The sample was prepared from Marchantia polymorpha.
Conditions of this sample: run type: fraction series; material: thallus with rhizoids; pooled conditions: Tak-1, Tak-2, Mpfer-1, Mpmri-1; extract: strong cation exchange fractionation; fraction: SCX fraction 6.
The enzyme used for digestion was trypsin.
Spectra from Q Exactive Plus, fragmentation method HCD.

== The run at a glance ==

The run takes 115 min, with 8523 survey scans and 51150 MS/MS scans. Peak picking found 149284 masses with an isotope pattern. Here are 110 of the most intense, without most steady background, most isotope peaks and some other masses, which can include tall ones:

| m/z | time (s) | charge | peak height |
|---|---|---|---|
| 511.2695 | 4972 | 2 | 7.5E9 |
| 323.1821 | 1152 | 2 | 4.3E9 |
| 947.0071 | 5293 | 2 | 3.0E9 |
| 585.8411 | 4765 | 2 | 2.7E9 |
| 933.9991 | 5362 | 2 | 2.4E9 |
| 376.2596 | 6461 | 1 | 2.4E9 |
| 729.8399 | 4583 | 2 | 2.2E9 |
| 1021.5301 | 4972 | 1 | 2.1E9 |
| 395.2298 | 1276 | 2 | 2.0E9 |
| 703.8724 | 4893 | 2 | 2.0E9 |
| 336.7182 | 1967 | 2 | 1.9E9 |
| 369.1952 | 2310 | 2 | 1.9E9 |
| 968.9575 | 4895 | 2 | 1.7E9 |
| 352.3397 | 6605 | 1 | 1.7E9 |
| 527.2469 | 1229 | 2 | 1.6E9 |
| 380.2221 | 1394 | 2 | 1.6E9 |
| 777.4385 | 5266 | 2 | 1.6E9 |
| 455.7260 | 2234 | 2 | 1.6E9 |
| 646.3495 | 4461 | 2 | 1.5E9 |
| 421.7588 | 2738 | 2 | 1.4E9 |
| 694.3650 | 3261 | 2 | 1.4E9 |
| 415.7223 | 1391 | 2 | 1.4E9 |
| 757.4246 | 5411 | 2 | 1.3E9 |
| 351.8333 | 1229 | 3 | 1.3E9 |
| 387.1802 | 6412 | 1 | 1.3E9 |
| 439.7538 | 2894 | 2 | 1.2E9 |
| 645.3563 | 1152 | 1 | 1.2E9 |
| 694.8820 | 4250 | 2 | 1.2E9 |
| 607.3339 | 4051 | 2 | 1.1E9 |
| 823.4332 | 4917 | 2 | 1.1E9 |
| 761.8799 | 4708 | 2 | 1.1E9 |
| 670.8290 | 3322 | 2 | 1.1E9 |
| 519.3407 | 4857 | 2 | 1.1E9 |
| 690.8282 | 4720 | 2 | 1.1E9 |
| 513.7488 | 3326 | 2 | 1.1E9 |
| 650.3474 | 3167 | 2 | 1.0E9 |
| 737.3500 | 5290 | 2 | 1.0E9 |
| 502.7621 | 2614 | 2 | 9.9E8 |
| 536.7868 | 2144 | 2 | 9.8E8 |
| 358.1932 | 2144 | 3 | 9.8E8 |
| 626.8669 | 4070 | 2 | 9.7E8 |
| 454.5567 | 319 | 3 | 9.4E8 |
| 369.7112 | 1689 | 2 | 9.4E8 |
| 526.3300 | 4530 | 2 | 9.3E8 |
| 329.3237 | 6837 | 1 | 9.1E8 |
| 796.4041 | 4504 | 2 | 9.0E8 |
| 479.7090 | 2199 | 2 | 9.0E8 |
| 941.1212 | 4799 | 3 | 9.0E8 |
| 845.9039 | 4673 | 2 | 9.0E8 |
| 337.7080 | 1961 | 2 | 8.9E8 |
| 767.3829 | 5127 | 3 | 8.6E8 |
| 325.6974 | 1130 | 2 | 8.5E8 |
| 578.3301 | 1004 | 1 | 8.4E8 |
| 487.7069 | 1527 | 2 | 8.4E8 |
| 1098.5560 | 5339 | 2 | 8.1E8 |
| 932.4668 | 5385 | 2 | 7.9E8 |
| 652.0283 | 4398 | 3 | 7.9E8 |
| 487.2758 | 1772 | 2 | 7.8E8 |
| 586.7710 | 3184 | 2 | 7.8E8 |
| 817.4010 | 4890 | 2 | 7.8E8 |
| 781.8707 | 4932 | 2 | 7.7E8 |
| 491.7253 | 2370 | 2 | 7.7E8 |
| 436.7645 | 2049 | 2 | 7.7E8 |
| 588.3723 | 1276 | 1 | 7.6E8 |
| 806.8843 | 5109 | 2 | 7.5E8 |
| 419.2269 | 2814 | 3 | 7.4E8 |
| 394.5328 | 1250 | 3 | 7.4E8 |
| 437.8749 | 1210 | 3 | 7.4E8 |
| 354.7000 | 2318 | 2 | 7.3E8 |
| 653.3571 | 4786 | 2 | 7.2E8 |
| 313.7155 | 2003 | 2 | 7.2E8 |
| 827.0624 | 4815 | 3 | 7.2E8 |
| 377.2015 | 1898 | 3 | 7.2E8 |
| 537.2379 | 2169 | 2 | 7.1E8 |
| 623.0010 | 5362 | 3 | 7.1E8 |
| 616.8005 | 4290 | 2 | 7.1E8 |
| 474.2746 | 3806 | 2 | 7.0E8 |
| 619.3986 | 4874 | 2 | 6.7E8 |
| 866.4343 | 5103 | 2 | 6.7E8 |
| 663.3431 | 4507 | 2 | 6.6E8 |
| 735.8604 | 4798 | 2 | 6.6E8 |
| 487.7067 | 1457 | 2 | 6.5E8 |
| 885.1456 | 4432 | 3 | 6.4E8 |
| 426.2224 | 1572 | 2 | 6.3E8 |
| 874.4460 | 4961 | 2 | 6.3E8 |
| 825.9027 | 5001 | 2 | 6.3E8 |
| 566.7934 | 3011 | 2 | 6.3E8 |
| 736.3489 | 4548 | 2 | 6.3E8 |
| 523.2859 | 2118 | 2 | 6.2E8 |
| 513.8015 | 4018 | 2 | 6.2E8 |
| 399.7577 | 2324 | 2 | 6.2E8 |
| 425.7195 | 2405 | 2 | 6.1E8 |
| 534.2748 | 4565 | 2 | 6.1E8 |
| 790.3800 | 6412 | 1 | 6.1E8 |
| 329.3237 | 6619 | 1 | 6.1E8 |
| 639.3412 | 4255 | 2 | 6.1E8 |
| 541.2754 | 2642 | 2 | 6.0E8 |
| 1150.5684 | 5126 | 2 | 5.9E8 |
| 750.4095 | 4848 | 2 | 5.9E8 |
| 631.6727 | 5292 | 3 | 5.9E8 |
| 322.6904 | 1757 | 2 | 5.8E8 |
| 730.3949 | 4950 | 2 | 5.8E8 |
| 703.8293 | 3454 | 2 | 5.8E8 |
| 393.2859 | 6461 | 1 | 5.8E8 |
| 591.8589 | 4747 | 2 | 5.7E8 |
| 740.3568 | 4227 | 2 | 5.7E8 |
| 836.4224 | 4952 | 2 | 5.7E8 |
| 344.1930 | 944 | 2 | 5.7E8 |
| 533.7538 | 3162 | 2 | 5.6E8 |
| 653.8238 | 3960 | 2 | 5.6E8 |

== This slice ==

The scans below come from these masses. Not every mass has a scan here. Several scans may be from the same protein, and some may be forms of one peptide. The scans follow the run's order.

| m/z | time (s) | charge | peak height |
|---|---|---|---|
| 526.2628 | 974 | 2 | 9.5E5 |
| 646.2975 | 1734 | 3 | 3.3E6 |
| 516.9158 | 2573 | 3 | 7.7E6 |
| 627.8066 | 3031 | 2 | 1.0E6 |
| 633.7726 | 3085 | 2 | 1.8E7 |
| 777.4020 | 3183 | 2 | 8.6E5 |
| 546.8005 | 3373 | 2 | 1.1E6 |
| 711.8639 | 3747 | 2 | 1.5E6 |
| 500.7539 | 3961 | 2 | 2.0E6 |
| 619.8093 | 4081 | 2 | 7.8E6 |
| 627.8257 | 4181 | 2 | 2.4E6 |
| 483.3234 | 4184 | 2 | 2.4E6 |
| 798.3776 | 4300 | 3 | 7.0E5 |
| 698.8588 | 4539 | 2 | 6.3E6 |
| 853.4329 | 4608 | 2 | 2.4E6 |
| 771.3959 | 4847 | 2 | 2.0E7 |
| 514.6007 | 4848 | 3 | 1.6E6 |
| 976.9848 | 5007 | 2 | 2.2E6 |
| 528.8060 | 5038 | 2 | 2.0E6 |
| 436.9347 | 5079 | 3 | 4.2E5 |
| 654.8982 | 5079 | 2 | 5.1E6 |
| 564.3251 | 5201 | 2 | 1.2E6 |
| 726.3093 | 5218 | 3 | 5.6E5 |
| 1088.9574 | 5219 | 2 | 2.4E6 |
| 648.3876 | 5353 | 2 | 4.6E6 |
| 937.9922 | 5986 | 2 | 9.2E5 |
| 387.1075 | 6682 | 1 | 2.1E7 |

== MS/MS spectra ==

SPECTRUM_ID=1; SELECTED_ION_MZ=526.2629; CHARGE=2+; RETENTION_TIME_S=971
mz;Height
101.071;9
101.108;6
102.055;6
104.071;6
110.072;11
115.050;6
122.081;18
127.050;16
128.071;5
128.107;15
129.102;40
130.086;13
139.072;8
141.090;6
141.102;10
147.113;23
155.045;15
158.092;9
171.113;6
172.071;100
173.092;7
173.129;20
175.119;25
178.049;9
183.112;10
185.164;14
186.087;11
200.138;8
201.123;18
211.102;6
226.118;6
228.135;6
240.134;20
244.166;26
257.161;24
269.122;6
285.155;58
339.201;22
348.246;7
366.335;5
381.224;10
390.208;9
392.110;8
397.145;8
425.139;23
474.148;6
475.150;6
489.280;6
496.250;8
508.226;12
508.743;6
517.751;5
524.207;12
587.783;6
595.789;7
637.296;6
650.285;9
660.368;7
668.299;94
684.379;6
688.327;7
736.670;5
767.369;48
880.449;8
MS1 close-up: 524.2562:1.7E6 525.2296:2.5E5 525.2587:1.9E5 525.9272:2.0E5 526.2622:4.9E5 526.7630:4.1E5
Proposed peptide: GNLVGDDHPK
Estimated confidence: 99%
Interpreted peaks: 101.108 imm K | 110.072 imm H | 129.102 y1-H2O | 130.086 y1-NH3 | 147.113 y1 | 155.045 b2-NH3 | 172.071 b2 | 200.138 int NL-CO | 228.135 int NL | 244.166 y2 | 257.161 a3 | 285.155 b3 | 381.224 y3 | 425.139 int GDDH | 496.250 y4 | 517.751 parent-NH3++ | 650.285 y6-H2O | 668.299 y6 | 767.369 y7 | 880.449 y8

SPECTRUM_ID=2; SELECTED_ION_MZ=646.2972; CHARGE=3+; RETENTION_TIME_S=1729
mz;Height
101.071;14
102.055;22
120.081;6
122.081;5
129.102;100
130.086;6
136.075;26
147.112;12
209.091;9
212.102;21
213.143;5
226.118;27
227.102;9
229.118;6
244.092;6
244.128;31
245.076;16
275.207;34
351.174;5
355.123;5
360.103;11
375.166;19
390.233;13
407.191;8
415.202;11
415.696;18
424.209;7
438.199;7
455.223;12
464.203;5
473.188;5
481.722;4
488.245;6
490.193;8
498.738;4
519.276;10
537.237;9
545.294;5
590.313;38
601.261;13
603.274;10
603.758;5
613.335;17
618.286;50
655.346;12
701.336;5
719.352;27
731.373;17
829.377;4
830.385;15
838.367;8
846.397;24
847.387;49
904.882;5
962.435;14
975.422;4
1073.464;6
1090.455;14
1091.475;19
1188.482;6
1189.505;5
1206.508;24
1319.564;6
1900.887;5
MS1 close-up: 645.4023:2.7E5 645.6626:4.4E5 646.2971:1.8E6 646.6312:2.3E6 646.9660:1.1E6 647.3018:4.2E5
Proposed peptide: KDPNYIDEDQEAEDKK
Estimated confidence: 99%
Interpreted peaks: 101.071 imm Q | 102.055 imm E | 129.102 y1-H2O | 130.086 y1-NH3 | 136.075 imm Y | 147.112 y1 | 212.102 int PN | 226.118 b2-H2O | 227.102 b2-NH3 | 229.118 int ID | 244.092 int DQ | 244.128 b2 | 245.076 int DE | 275.207 y2 | 351.174 y6-H2O++ | 360.103 int DED | 375.166 int PNY | 390.233 y3 | 415.202 y7-H2O++ | 415.696 y7-NH3++ | 424.209 y7++ | 438.199 b4-NH3 | 455.223 b4 | 473.188 int IDED | 481.722 y8++ | 488.245 int PNYI | 490.193 int DPNY | 519.276 y4 | 537.237 y9-H2O++ | 590.313 y5 | 601.261 b5-NH3 | 603.274 int PNYID | 603.758 y10++ | 618.286 b5 | 719.352 y6 | 731.373 b6 | 829.377 b7-NH3 | 830.385 y7-NH3 | 838.367 y14-H2O++ | 846.397 b7 | 847.387 y14++ | 904.882 y15++ | 962.435 y8 | 1073.464 y9-H2O | 1090.455 b9 | 1091.475 y9 | 1206.508 y10

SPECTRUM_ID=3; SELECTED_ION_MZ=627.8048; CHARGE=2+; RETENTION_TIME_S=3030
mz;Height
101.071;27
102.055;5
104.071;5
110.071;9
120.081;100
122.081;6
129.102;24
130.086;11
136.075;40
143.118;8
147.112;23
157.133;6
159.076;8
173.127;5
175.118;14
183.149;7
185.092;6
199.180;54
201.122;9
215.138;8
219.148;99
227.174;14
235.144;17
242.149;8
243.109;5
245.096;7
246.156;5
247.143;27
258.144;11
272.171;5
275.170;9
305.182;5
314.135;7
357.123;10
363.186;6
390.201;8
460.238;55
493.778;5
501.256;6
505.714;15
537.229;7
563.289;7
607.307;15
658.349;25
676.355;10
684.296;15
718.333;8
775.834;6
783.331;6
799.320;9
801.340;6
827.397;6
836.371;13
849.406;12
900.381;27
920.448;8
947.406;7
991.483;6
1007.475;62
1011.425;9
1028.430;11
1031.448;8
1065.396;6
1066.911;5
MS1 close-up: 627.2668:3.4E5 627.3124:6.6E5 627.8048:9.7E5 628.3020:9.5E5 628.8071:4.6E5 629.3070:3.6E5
Proposed peptide: LLQTDFM[Oxidation]DQK
Estimated confidence: 99%
Interpreted peaks: 101.071 imm Q | 120.081 imm F | 129.102 y1-H2O | 130.086 y1-NH3 | 147.112 y1 | 199.180 a2 | 227.174 b2 | 258.144 y2-NH3 | 275.170 y2 | 390.201 y3 | 505.714 y8-H2O++ | 537.229 y4 | 684.296 y5 | 799.320 y6 | 836.371 y7-CH4SO | 900.381 y7 | 1028.430 y8

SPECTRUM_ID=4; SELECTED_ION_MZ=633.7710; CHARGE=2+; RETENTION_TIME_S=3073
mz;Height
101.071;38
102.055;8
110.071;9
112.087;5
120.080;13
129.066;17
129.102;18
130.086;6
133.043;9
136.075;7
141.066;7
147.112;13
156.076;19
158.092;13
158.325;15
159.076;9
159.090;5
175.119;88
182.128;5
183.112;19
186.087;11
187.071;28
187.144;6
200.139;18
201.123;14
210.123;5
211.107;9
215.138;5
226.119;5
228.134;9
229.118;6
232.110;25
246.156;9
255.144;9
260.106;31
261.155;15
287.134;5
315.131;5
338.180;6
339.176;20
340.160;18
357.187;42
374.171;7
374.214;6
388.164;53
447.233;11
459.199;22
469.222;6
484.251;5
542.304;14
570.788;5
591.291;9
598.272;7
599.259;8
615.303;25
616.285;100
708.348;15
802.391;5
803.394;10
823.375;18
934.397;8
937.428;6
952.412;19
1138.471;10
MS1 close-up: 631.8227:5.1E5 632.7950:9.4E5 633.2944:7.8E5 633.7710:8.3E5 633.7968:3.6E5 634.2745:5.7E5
Proposed peptide: GAGEEDGGFWNK
Estimated confidence: 99%
Interpreted peaks: 101.071 a2 | 102.055 imm E | 120.080 imm F | 129.066 b2 | 129.102 y1-H2O | 130.086 y1-NH3 | 147.112 y1 | 158.092 a3 | 159.090 imm W | 186.087 b3 | 261.155 y2 | 287.134 a4 | 315.131 b4 | 447.233 y3 | 708.348 y6 | 823.375 y7 | 934.397 y8-H2O | 952.412 y8 | 1138.471 y10

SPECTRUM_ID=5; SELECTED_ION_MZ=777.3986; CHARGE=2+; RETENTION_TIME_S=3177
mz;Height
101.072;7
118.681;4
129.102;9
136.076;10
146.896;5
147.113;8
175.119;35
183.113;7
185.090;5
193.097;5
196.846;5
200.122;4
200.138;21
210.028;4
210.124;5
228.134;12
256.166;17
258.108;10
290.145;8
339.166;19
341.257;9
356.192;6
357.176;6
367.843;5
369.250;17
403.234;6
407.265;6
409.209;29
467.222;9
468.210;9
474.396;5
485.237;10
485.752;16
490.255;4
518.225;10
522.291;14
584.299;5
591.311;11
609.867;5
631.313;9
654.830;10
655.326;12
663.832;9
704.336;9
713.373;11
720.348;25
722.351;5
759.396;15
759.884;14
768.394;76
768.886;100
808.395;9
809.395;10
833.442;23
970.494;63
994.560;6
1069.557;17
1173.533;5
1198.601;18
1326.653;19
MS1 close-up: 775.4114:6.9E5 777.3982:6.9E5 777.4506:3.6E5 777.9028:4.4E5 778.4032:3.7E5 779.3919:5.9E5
Proposed peptide: QVQEVHLETSLDR
Estimated confidence: 99%
Interpreted peaks: 101.072 a1 | 175.119 y1 | 200.138 a2 | 210.124 b2-H2O | 228.134 b2 | 258.108 int QE | 290.145 y2 | 339.166 b3-NH3 | 356.192 b3 | 357.176 int VQE | 403.234 y3 | 409.209 b7-NH3++ | 467.222 b4-H2O | 468.210 b4-NH3 | 485.237 b4 | 485.752 y8++ | 490.255 y4 | 584.299 b5 | 591.311 y5 | 654.830 y11-H2O++ | 655.326 y11-NH3++ | 663.832 y11++ | 704.336 b6-NH3 | 713.373 y12++ | 720.348 y6 | 768.394 parent-H2O++ | 768.886 parent-NH3++ | 833.442 y7 | 970.494 y8 | 1069.557 y9 | 1198.601 y10 | 1326.653 y11

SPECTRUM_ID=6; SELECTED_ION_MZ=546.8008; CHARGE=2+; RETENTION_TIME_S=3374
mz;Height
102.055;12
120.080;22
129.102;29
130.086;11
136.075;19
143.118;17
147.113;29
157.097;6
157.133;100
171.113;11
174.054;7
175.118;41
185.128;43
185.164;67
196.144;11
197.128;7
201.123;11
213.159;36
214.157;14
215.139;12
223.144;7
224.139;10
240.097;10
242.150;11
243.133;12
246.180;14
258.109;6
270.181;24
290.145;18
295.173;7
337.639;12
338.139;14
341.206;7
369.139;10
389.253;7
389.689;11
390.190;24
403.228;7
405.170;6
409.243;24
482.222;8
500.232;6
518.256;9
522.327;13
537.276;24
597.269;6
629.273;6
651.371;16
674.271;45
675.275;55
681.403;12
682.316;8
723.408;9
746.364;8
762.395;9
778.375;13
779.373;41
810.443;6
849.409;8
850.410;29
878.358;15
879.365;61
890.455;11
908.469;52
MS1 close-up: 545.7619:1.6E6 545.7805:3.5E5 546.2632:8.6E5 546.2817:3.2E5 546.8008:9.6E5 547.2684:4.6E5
Proposed peptide: ALEQELYVK
Estimated confidence: 99%
Interpreted peaks: 102.055 imm E | 129.102 y1-H2O | 130.086 y1-NH3 | 136.075 imm Y | 147.113 y1 | 157.133 a2 | 185.128 b2 | 246.180 y2 | 409.243 y3 | 500.232 int LEQE | 522.327 y4 | 651.371 y5 | 762.395 y6-NH3 | 890.455 y7-H2O | 908.469 y7

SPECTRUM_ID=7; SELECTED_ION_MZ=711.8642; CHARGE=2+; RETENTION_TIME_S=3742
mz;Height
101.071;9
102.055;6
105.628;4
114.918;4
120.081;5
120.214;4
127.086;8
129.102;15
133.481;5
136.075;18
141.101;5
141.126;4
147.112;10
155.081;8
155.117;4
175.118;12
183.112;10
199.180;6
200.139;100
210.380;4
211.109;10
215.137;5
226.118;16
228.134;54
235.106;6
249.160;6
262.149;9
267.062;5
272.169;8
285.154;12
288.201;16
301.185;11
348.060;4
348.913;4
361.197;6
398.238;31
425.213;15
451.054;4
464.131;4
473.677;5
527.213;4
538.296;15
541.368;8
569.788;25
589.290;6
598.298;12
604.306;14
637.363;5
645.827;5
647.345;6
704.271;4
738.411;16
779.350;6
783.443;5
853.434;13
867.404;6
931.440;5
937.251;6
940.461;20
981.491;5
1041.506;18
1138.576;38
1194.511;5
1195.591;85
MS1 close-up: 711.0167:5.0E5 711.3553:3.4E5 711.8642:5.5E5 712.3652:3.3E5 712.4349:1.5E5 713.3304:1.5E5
Proposed peptide: NIGPTSDTVLYSR
Estimated confidence: 99%
Interpreted peaks: 127.086 int GP-CO | 136.075 imm Y | 155.081 int GP | 175.118 y1 | 200.139 a2 | 211.109 b2-NH3 | 228.134 b2 | 262.149 y2 | 285.154 b3 | 361.197 y6-NH3++ | 425.213 y3 | 538.296 y4 | 569.788 y10++ | 589.290 y11-H2O++ | 598.298 y11++ | 637.363 y5 | 738.411 y6 | 853.434 y7 | 940.461 y8 | 981.491 b10-NH3 | 1138.576 y10 | 1195.591 y11

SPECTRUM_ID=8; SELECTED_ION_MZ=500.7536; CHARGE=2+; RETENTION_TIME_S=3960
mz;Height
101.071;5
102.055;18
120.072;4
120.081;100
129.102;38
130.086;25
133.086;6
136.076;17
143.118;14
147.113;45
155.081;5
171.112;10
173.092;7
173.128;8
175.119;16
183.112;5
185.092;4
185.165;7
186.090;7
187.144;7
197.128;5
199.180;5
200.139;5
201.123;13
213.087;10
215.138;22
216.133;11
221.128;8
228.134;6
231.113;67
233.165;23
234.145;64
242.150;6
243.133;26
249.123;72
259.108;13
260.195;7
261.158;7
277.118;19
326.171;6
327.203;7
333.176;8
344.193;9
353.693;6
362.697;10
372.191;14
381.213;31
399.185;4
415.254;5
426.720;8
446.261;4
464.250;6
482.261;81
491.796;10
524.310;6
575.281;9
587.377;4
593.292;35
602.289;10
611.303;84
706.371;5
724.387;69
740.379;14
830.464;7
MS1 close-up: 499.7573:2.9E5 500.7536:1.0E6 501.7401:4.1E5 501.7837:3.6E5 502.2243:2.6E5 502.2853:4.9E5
Proposed peptide: EFLETFSK
Estimated confidence: 99%
Interpreted peaks: 102.055 a1 | 120.081 imm F | 129.102 y1-H2O | 130.086 y1-NH3 | 147.113 y1 | 215.138 int LE-CO | 216.133 y2-H2O | 233.165 int FL-CO | 234.145 y2 | 243.133 int LE | 249.123 a2 | 259.108 b2-H2O | 261.158 int FL | 277.118 b2 | 353.693 y6-H2O++ | 362.697 y6++ | 372.191 b3-H2O | 381.213 y3 | 464.250 y4-H2O | 482.261 y4 | 593.292 y5-H2O | 611.303 y5 | 706.371 y6-H2O | 724.387 y6

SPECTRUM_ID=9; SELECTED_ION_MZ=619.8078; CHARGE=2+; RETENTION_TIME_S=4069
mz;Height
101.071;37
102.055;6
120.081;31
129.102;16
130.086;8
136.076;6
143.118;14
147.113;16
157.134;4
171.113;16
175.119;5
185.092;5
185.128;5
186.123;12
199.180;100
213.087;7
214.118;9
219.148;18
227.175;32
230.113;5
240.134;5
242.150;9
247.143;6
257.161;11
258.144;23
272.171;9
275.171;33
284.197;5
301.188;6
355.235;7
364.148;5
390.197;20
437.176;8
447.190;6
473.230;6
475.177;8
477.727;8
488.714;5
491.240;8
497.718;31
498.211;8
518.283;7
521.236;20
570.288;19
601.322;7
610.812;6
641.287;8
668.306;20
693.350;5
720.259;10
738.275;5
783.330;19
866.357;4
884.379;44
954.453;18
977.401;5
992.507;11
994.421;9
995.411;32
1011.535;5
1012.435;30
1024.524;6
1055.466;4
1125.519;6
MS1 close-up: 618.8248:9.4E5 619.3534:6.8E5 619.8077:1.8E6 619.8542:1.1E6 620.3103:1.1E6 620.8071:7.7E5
Relative to scan 3, this peptide measures about 15.99 Da lighter. Recurring here: that scan's b2, y1, y2 and y3. Moved by the same mass: scan 3's y4 to 521.236, y5 to 668.306, y6 to 783.330, y7 to 884.379, y8 to 1012.435.
Proposed peptide: LLQTDFMDQK
Estimated confidence: 99%
Interpreted peaks: 101.071 imm Q | 120.081 imm F | 129.102 y1-H2O | 130.086 y1-NH3 | 147.113 y1 | 199.180 a2 | 227.175 b2 | 230.113 int QT | 242.150 int LQ | 257.161 y2-H2O | 258.144 y2-NH3 | 275.171 y2 | 355.235 b3 | 364.148 int TDF | 390.197 y3 | 497.718 y8-H2O++ | 498.211 y8-NH3++ | 521.236 y4 | 668.306 y5 | 783.330 y6 | 884.379 y7 | 994.421 y8-H2O | 995.411 y8-NH3 | 1012.435 y8 | 1125.519 y9

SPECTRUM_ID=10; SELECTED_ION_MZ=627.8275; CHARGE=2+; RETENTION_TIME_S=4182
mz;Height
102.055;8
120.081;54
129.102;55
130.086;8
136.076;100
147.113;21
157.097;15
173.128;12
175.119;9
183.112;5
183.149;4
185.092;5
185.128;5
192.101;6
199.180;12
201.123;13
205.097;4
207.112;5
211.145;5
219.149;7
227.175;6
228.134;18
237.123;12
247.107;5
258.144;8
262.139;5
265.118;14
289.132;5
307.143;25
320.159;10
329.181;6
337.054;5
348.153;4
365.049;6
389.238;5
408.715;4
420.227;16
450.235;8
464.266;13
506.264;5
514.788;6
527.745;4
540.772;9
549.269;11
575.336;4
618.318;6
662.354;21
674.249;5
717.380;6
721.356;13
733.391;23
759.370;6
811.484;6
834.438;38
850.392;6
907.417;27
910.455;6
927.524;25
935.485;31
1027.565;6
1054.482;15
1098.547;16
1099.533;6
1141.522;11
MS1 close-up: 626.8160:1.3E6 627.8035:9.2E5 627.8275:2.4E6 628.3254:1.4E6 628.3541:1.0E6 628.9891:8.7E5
Proposed peptide: GVYTTALELC[Carbamidomethyl]K
Estimated confidence: 90%
Interpreted peaks: 102.055 imm E | 129.102 a2 | 130.086 y1-NH3 | 136.076 imm Y | 147.113 y1 | 157.097 b2 | 185.128 int AL | 237.123 int YT-CO | 247.107 int YT-H2O | 265.118 int YT | 289.132 y2-H2O | 307.143 y2 | 320.159 b3 | 408.715 y7-H2O++ | 420.227 y3 | 540.772 y9-H2O++ | 549.269 y4 | 662.354 y5 | 733.391 y6 | 834.438 y7 | 935.485 y8 | 1098.547 y9
Probably mixed in: LSFGESQMLDK (2+), giving 201.123 b2 | 262.139 y2 | 506.264 y4 | 721.356 y6 | 850.392 y7 | 907.417 y8 | 1054.482 y9 | 1141.522 y10

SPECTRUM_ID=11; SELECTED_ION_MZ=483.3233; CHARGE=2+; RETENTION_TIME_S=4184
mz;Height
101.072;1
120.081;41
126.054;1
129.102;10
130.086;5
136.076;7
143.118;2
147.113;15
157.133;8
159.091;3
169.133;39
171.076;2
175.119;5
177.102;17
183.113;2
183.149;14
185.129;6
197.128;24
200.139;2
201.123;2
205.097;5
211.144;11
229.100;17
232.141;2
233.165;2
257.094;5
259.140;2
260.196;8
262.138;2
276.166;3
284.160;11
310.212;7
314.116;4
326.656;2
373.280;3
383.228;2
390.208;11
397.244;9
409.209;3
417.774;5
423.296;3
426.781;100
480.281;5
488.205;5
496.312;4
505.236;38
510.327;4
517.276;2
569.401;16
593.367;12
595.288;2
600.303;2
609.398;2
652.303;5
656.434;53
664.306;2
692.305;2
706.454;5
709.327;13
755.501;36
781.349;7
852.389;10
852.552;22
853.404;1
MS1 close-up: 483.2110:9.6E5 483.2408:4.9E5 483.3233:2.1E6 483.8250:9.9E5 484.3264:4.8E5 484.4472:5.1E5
Proposed peptide: IPVSPVIIK
Estimated confidence: 99%
Interpreted peaks: 129.102 y1-H2O | 130.086 y1-NH3 | 147.113 y1 | 169.133 int PV-CO | 183.149 a2 | 197.128 int PV | 211.144 b2 | 260.196 y2 | 284.160 int PVS | 310.212 b3 | 373.280 y3 | 383.228 int VSPV | 397.244 b4 | 417.774 y8-H2O++ | 423.296 int PVII | 426.781 y8++ | 480.281 int PVSPV | 569.401 y5 | 593.367 b6 | 656.434 y6 | 706.454 b7 | 755.501 y7 | 852.552 y8

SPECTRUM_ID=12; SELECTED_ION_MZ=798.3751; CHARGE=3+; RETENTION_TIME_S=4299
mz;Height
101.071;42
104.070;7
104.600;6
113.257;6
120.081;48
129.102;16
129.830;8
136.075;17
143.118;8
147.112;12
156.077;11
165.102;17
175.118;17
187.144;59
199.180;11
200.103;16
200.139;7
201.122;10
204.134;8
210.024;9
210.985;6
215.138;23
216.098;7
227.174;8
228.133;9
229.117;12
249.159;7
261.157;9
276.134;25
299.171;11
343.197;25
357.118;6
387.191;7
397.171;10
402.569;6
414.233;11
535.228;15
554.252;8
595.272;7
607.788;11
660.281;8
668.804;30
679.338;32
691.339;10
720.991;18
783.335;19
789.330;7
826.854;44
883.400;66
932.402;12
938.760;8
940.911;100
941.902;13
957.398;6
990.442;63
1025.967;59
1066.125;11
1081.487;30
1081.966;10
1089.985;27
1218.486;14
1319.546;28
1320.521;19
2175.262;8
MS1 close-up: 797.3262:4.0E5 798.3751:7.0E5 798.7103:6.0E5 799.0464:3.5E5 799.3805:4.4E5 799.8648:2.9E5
Proposed peptide: TLQAVDLSNDQTPFRGDEC[Carbamidomethyl]AR
Estimated confidence: 99%
Interpreted peaks: 101.071 imm Q | 120.081 imm F | 175.118 y1 | 187.144 a2 | 200.103 int QA | 201.122 int LS | 215.138 b2 | 229.117 int DL | 299.171 int QAV | 343.197 b3 | 414.233 b4 | 535.228 y4 | 554.252 y9++ | 668.804 y11++ | 783.335 y13++ | 826.854 y14++ | 883.400 y15++ | 932.402 y16-NH3++ | 940.911 y16++ | 990.442 y17++ | 1025.967 y18++ | 1081.487 y19-NH3++ | 1089.985 y19++

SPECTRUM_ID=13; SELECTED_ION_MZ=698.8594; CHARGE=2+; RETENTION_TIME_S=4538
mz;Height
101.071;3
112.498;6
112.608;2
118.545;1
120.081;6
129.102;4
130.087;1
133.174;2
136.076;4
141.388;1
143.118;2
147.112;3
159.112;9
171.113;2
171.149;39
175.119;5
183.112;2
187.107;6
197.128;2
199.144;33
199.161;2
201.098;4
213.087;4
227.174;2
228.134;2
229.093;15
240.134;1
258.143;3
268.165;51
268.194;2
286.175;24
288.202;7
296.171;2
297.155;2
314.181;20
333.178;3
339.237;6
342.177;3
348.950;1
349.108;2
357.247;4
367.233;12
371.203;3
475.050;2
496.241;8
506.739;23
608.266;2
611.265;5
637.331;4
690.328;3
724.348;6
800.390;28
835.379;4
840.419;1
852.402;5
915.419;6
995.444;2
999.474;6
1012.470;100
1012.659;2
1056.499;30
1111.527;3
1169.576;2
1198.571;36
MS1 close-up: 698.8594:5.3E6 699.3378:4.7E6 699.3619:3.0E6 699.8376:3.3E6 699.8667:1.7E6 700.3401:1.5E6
Proposed peptide: VVSVPDYGYELR
Estimated confidence: 99%
Interpreted peaks: 136.076 imm Y | 159.112 int VS-CO | 171.149 a2 | 175.119 y1 | 187.107 int VS | 197.128 int VP | 199.144 b2 | 213.087 int PD | 268.165 b3-H2O | 286.175 b3 | 288.202 y2 | 367.233 b4-H2O | 506.739 y8++ | 637.331 y5 | 800.390 y6 | 915.419 y7 | 995.444 y8-NH3 | 1012.470 y8 | 1198.571 y10
Probably mixed in: GGGGIGFQLDYGEK (2+), giving 147.112 y1 | 229.093 b4 | 333.178 y3 | 342.177 b5 | 496.241 y4 | 611.265 y5 | 724.348 y6 | 852.402 y7 | 999.474 y8 | 1056.499 y9 | 1169.576 y10

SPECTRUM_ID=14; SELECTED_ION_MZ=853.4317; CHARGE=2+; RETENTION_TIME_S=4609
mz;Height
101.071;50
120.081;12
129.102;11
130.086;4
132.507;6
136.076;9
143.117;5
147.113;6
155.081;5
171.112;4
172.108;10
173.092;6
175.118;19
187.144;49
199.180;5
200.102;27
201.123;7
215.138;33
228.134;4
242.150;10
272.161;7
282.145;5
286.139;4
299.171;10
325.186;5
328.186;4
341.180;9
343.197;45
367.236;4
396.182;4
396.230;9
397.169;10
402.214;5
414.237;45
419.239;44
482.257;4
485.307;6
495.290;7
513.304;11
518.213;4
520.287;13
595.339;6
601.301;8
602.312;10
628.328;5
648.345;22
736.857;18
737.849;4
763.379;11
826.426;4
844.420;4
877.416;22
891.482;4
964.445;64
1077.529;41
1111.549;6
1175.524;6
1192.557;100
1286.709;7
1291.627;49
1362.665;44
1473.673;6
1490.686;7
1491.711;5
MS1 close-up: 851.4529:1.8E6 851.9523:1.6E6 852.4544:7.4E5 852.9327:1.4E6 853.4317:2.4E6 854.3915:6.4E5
Proposed peptide: TLQAVDLSNDQTPFR picked at isotope +1
Estimated confidence: 99%
Interpreted peaks: 101.071 imm Q | 120.081 imm F | 143.117 int AV-CO | 171.112 int AV | 172.108 int QA-CO | 175.118 y1 | 187.144 a2 | 200.102 int QA | 201.123 int LS | 215.138 b2 | 242.150 int LQ | 286.139 int AVD | 299.171 int QAV | 325.186 b3-H2O | 328.186 int VDL | 343.197 b3 | 402.214 y3-NH3 | 414.237 b4 | 419.239 y3 | 485.307 a5 | 495.290 b5-H2O | 513.304 b5 | 520.287 y4 | 628.328 b6 | 648.345 y5 | 736.857 y13-H2O++ | 844.420 parent-NH3++ | 877.416 y7 | 964.445 y8 | 1077.529 y9 | 1175.524 y10-NH3 | 1192.557 y10 | 1291.627 y11 | 1362.665 y12

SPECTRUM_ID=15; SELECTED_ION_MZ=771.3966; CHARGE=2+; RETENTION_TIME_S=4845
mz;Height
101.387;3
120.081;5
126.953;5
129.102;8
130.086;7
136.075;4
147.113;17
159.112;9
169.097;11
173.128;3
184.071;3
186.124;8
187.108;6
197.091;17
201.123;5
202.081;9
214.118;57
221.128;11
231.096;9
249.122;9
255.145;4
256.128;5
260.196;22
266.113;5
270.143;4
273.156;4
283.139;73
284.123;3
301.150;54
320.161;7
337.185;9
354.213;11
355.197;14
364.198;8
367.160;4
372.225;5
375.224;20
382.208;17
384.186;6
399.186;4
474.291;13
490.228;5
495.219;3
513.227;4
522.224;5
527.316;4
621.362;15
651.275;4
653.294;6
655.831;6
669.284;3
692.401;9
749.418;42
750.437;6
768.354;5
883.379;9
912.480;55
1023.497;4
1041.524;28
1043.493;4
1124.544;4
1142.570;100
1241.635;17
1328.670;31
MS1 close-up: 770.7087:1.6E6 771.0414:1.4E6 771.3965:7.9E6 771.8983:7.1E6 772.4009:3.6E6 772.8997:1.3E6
Proposed peptide: VNSVTEYGAFVDLK
Estimated confidence: 99%
Interpreted peaks: 120.081 imm F | 129.102 y1-H2O | 130.086 y1-NH3 | 136.075 imm Y | 147.113 y1 | 159.112 int SV-CO | 169.097 int SV-H2O | 173.128 int VT-CO | 184.071 int NS-H2O | 186.124 a2 | 187.108 int SV | 197.091 b2-NH3 | 201.123 int VT | 202.081 int NS | 214.118 b2 | 231.096 int TE | 260.196 y2 | 273.156 a3 | 283.139 b3-H2O | 284.123 b3-NH3 | 301.150 b3 | 375.224 y3 | 382.208 b4-H2O | 474.291 y4 | 621.362 y5 | 655.831 y12-H2O++ | 692.401 y6 | 749.418 y7 | 912.480 y8 | 1041.524 y9 | 1142.570 y10 | 1241.635 y11 | 1328.670 y12

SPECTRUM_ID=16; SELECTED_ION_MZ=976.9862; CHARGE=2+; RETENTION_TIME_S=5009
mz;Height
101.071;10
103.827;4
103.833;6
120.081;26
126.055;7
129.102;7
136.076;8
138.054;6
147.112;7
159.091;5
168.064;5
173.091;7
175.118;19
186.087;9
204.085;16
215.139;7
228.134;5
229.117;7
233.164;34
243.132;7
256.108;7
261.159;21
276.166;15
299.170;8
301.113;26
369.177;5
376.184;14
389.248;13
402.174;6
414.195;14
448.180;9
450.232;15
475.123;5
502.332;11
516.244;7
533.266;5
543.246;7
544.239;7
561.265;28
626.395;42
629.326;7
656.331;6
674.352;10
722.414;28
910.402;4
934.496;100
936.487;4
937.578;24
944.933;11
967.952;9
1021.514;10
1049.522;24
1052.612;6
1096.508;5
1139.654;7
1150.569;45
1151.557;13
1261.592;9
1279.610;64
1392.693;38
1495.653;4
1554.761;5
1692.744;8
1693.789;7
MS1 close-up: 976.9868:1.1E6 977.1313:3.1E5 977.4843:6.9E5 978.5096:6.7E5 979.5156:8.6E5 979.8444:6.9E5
Proposed peptide: FLDGQIETDPDGYIITR
Estimated confidence: 99%
Interpreted peaks: 101.071 imm Q | 120.081 imm F | 136.076 imm Y | 175.118 y1 | 186.087 int GQ | 215.139 int IT | 229.117 int LD | 233.164 a2 | 243.132 int IE | 261.159 b2 | 276.166 y2 | 299.170 int GQI | 301.113 int DGQ | 376.184 b3 | 389.248 y3 | 414.195 int LDGQ | 502.332 y4 | 533.266 a5 | 544.239 b5-NH3 | 561.265 b5 | 656.331 b6-H2O | 674.352 b6 | 722.414 y6 | 934.496 y8 | 1049.522 y9 | 1150.569 y10 | 1261.592 y11-H2O | 1279.610 y11 | 1392.693 y12

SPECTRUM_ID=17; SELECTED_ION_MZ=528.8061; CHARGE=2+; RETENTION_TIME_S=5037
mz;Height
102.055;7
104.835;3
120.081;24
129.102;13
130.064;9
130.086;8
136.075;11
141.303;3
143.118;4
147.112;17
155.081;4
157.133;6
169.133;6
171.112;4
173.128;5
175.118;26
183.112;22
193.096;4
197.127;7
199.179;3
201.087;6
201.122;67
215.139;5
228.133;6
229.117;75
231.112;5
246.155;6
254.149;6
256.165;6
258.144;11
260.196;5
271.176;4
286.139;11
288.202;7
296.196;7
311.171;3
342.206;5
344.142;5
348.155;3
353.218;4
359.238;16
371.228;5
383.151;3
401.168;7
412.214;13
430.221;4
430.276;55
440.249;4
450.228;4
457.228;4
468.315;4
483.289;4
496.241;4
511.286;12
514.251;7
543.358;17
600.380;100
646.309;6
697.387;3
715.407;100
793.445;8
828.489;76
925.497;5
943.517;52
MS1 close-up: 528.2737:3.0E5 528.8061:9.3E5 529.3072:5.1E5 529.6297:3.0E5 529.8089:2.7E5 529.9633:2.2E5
Proposed peptide: LDLDGLAALR
Estimated confidence: 99%
Interpreted peaks: 143.118 int GL-CO | 171.112 int GL | 175.118 y1 | 201.122 a2 | 229.117 b2 | 256.165 int LAA | 271.176 y2-NH3 | 286.139 int LDG | 288.202 y2 | 344.142 int DLD | 359.238 y3 | 401.168 int DLDG | 430.276 y4 | 457.228 b4 | 496.241 b5-H2O | 514.251 b5 | 543.358 y5 | 600.380 y6 | 715.407 y7 | 828.489 y8 | 925.497 y9-H2O | 943.517 y9

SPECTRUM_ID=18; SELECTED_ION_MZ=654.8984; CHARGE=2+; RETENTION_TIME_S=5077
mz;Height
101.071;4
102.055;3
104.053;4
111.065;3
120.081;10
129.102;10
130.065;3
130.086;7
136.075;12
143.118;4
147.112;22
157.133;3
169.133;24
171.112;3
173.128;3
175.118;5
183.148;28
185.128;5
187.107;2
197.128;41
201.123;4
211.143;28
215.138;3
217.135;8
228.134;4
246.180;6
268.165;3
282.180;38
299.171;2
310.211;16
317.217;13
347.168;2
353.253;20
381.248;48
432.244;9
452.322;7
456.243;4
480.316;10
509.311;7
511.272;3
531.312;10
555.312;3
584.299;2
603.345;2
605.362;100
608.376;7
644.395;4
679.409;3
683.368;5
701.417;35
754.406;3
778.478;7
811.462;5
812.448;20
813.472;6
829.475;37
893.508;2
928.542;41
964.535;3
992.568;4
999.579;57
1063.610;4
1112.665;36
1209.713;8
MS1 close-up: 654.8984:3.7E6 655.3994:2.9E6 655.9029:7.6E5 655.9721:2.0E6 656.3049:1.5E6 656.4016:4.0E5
Proposed peptide: VPLAVQGIVDAVK
Estimated confidence: 99%
Interpreted peaks: 101.071 imm Q | 129.102 y1-H2O | 130.086 y1-NH3 | 143.118 int AV-CO | 147.112 y1 | 157.133 int LA-CO | 169.133 a2 | 171.112 int AV | 183.148 int PL-CO | 185.128 int LA | 197.128 b2 | 211.143 int PL | 228.134 int VQ | 246.180 y2 | 282.180 int PLA | 299.171 int AVQ | 310.211 b3 | 317.217 y3 | 353.253 a4 | 381.248 b4 | 432.244 y4 | 452.322 a5 | 480.316 b5 | 531.312 y5 | 605.362 y12++ | 608.376 b6 | 644.395 y6 | 701.417 y7 | 778.478 b8 | 811.462 y8-H2O | 812.448 y8-NH3 | 829.475 y8 | 928.542 y9 | 992.568 b10 | 999.579 y10 | 1063.610 b11 | 1112.665 y11 | 1209.713 y12

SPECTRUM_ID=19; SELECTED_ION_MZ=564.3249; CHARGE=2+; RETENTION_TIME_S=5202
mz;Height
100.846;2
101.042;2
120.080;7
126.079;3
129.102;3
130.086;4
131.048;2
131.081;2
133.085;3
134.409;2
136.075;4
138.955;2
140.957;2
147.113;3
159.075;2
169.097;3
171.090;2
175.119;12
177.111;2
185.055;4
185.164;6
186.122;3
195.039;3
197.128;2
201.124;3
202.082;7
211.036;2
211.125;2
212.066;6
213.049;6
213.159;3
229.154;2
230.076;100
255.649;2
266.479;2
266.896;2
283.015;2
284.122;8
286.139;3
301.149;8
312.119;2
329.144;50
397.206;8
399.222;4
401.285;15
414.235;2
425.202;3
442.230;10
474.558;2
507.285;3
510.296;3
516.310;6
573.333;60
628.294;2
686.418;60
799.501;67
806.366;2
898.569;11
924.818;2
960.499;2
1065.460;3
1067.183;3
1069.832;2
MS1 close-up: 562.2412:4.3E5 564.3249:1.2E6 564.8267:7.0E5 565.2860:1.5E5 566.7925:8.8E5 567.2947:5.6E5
Proposed peptide: DNVLLGDLIR
Estimated confidence: 99%
Interpreted peaks: 175.119 y1 | 185.164 int VL-CO | 202.082 a2 | 212.066 b2-H2O | 213.049 b2-NH3 | 213.159 int VL | 230.076 b2 | 286.139 int LGD | 301.149 a3 | 312.119 b3-NH3 | 329.144 b3 | 399.222 int LLGD | 401.285 y3 | 414.235 a4 | 425.202 b4-NH3 | 442.230 b4 | 516.310 y4 | 573.333 y5 | 686.418 y6 | 799.501 y7 | 898.569 y8

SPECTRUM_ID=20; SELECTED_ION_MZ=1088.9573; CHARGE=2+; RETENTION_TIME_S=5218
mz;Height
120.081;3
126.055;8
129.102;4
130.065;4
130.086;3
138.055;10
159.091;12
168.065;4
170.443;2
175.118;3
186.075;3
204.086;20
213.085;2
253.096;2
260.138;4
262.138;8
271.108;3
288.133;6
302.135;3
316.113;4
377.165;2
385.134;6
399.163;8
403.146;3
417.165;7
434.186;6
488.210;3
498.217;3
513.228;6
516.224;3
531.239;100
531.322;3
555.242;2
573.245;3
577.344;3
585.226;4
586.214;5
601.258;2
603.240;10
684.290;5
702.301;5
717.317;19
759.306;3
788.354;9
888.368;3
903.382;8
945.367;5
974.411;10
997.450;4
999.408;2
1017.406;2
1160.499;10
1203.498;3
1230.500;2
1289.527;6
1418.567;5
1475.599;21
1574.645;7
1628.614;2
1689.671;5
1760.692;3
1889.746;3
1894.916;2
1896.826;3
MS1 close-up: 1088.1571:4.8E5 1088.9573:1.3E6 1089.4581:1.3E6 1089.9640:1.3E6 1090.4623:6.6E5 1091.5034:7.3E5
Proposed peptide: WTEADVGEEWADAWPGDDK
Estimated confidence: 99%
Interpreted peaks: 129.102 y1-H2O | 130.086 y1-NH3 | 159.091 imm W | 260.138 a2 | 262.138 y2 | 288.133 b2 | 302.135 int TEA | 316.113 int EAD | 377.165 y3 | 385.134 int PGDD | 399.163 b3-H2O | 417.165 y4-NH3 | 434.186 y4 | 488.210 b4 | 513.228 y5-H2O | 531.239 y5 | 585.226 b5-H2O | 603.240 b5 | 684.290 b6-H2O | 702.301 b6 | 717.317 y6 | 788.354 y7 | 888.368 b8 | 903.382 y8 | 974.411 y9 | 999.408 b9-H2O | 1017.406 b9 | 1160.499 y10 | 1203.498 b10 | 1289.527 y11 | 1418.567 y12 | 1475.599 y13 | 1574.645 y14 | 1689.671 y15 | 1889.746 y17

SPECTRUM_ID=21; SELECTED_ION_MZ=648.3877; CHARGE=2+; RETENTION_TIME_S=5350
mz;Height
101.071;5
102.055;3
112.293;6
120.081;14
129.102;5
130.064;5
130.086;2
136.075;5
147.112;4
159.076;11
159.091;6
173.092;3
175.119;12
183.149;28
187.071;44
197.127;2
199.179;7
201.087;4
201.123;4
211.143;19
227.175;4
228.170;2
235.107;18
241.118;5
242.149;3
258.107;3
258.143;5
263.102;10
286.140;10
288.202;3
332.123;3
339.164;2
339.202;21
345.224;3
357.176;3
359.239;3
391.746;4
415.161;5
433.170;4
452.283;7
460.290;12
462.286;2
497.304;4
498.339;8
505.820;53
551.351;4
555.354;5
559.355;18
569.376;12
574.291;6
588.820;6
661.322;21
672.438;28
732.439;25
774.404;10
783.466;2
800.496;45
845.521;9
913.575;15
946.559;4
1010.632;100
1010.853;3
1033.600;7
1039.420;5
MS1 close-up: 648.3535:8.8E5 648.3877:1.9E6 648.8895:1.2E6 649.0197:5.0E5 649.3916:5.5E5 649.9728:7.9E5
Proposed peptide: DAVPLQLVTALR
Estimated confidence: 99%
Interpreted peaks: 101.071 imm Q | 159.076 a2 | 173.092 int TA | 175.119 y1 | 183.149 int PL-CO | 187.071 b2 | 197.127 int VP | 201.123 int VT | 211.143 int PL | 242.149 int LQ | 258.143 a3 | 286.140 b3 | 288.202 y2 | 339.202 int PLQ | 359.239 y3 | 391.746 y7-H2O++ | 452.283 int PLQL | 460.290 y4 | 497.304 y9-NH3++ | 505.820 y9++ | 551.351 int PLQLV | 555.354 y10++ | 559.355 y5 | 672.438 y6 | 783.466 y7-NH3 | 800.496 y7 | 913.575 y8 | 1010.632 y9

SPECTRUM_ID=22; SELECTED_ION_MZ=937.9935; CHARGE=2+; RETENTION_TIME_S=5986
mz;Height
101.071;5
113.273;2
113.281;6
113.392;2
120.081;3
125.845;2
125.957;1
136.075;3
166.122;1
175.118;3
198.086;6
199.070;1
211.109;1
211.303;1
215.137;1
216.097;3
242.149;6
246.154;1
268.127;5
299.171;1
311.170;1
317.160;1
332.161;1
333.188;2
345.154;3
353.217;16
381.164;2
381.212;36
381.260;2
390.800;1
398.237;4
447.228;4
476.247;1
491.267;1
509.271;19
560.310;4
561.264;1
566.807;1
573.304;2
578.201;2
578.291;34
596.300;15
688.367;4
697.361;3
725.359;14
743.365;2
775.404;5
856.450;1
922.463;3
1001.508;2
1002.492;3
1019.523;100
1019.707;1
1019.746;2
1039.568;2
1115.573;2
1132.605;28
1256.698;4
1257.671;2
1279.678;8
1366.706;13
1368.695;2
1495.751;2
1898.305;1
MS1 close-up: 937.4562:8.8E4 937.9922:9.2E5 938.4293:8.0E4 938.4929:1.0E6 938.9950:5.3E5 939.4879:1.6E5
Proposed peptide: IN[Ammonia-loss]GLQSFLPFSQLNSAR
Estimated confidence: 70%
Interpreted peaks: 101.071 imm Q | 120.081 imm F | 175.118 y1 | 198.086 int QS-H2O | 211.109 b2 | 216.097 int QS | 242.149 int LQ | 246.154 y2 | 268.127 b3 | 299.171 int GLQ | 332.161 int PFS | 333.188 y3 | 353.217 a4 | 381.212 b4 | 447.228 y4 | 476.247 int LQSF | 491.267 b5-H2O | 509.271 b5 | 560.310 y5 | 566.807 y10++ | 573.304 int PFSQL | 578.291 b6-H2O | 596.300 b6 | 688.367 y6 | 725.359 b7-H2O | 743.365 b7 | 775.404 y7 | 856.450 b8 | 922.463 y8 | 1001.508 y9-H2O | 1002.492 y9-NH3 | 1019.523 y9 | 1115.573 y10-NH3 | 1132.605 y10 | 1279.678 y11 | 1366.706 y12

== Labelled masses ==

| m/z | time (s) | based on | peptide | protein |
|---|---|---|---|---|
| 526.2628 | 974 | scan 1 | GNLVGDDHPK | BIG2 domain-containing protein (A0A176VJE1) |
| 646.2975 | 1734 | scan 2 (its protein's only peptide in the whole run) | KDPNYIDEDQEAEDKK | Hyaluronan/mRNA-binding protein domain-containing protein (A0AAF6BKG1) (rests on one peptide) |
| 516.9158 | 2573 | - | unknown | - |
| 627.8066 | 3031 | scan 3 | LLQTDFM[Oxidation]DQK | Protein TIC 100 (A0A176VGH9) |
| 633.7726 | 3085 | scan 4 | GAGEEDGGFWNK | Thioredoxin reductase (A0AAF6BZJ2) |
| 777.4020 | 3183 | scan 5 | QVQEVHLETSLDR | S1 motif domain-containing protein (A0AAF6BTY2) |
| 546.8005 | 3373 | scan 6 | ALEQELYVK | Protein TIC 100 (A0A176VGH9) |
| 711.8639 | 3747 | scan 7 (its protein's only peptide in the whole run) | NIGPTSDTVLYSR | Agglutinin domain-containing protein (A0AAF6BNQ7) (rests on one peptide) |
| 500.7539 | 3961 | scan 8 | EFLETFSK | ADP-ribosylhydrolase ARH3 (A0AAF6B0D9) |
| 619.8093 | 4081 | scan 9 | LLQTDFMDQK | Protein TIC 100 (A0A176VGH9) |
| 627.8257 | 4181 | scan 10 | GVYTTALELC[Carbamidomethyl]K | Protein TIC 100 (A0A176VGH9) |
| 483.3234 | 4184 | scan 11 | IPVSPVIIK | protein-serine/threonine phosphatase (A0A176W3E7) |
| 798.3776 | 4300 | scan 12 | TLQAVDLSNDQTPFRGDEC[Carbamidomethyl]AR | protein-serine/threonine phosphatase (A0A176W3E7) |
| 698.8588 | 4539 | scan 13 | VVSVPDYGYELR | protein-serine/threonine phosphatase (A0A176W3E7) |
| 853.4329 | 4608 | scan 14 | TLQAVDLSNDQTPFR picked at isotope +1 | protein-serine/threonine phosphatase (A0A176W3E7) |
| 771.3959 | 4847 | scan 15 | VNSVTEYGAFVDLK | S1 motif domain-containing protein (A0AAF6BTY2) |
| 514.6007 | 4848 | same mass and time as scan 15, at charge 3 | VNSVTEYGAFVDLK | S1 motif domain-containing protein (A0AAF6BTY2) |
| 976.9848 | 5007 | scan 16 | FLDGQIETDPDGYIITR | Thioredoxin reductase (A0AAF6BZJ2) |
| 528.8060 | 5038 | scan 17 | LDLDGLAALR | BIG2 domain-containing protein (A0A176VJE1) |
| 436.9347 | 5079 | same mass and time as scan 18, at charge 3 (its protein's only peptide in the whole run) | VPLAVQGIVDAVK | GDSL esterase/lipase (A0A2R6WLI3) (rests on one peptide) |
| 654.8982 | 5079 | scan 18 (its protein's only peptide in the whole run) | VPLAVQGIVDAVK | GDSL esterase/lipase (A0A2R6WLI3) (rests on one peptide) |
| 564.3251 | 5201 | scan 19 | DNVLLGDLIR | ADP-ribosylhydrolase ARH3 (A0AAF6B0D9) |
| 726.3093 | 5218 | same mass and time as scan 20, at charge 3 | WTEADVGEEWADAWPGDDK | Protein TIC 100 (A0A176VGH9) |
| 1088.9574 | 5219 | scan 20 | WTEADVGEEWADAWPGDDK | Protein TIC 100 (A0A176VGH9) |
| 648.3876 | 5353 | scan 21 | DAVPLQLVTALR | BIG2 domain-containing protein (A0A176VJE1) |
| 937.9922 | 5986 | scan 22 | IN[Ammonia-loss]GLQSFLPFSQLNSAR (uncertain) | S1 motif domain-containing protein (A0AAF6BTY2), if the peptide is right |
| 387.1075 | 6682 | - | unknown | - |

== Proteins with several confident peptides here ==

- Scans 1, 17 and 21: 3 peptides of BIG2 domain-containing protein (AXG93_1130s1490, A0A176VJE1). These scans cover residues 137-146, 823-832 and 988-999 of its 2042 residues.
- Scans 3, 6, 9, 10 and 20: 4 peptides of Protein TIC 100 (AXG93_4273s1270, A0A176VGH9). These scans cover residues 133-151, 241-251, 292-301 and 624-632 of its 908 residues.
- Scans 4 and 16: 2 peptides of Thioredoxin reductase (Mp_7g14450, A0AAF6BZJ2). These scans cover residues 169-180 and 300-316 of its 372 residues.
- Scans 5 and 15: 2 peptides of S1 motif domain-containing protein (Mp_6g19820, A0AAF6BTY2). These scans cover residues 243-256 and 403-415 of its 430 residues. Scan 22 may belong here too.
- Scans 8 and 19: 2 peptides of ADP-ribosylhydrolase ARH3 (Mp_3g13360, A0AAF6B0D9). These scans cover residues 344-351 and 436-445 of its 506 residues.
- Scans 11, 12, 13 and 14: 4 peptides of protein-serine/threonine phosphatase (AXG93_2779s1160, A0A176W3E7). These scans cover residues 133-141, 219-230 and 360-380 of its 682 residues.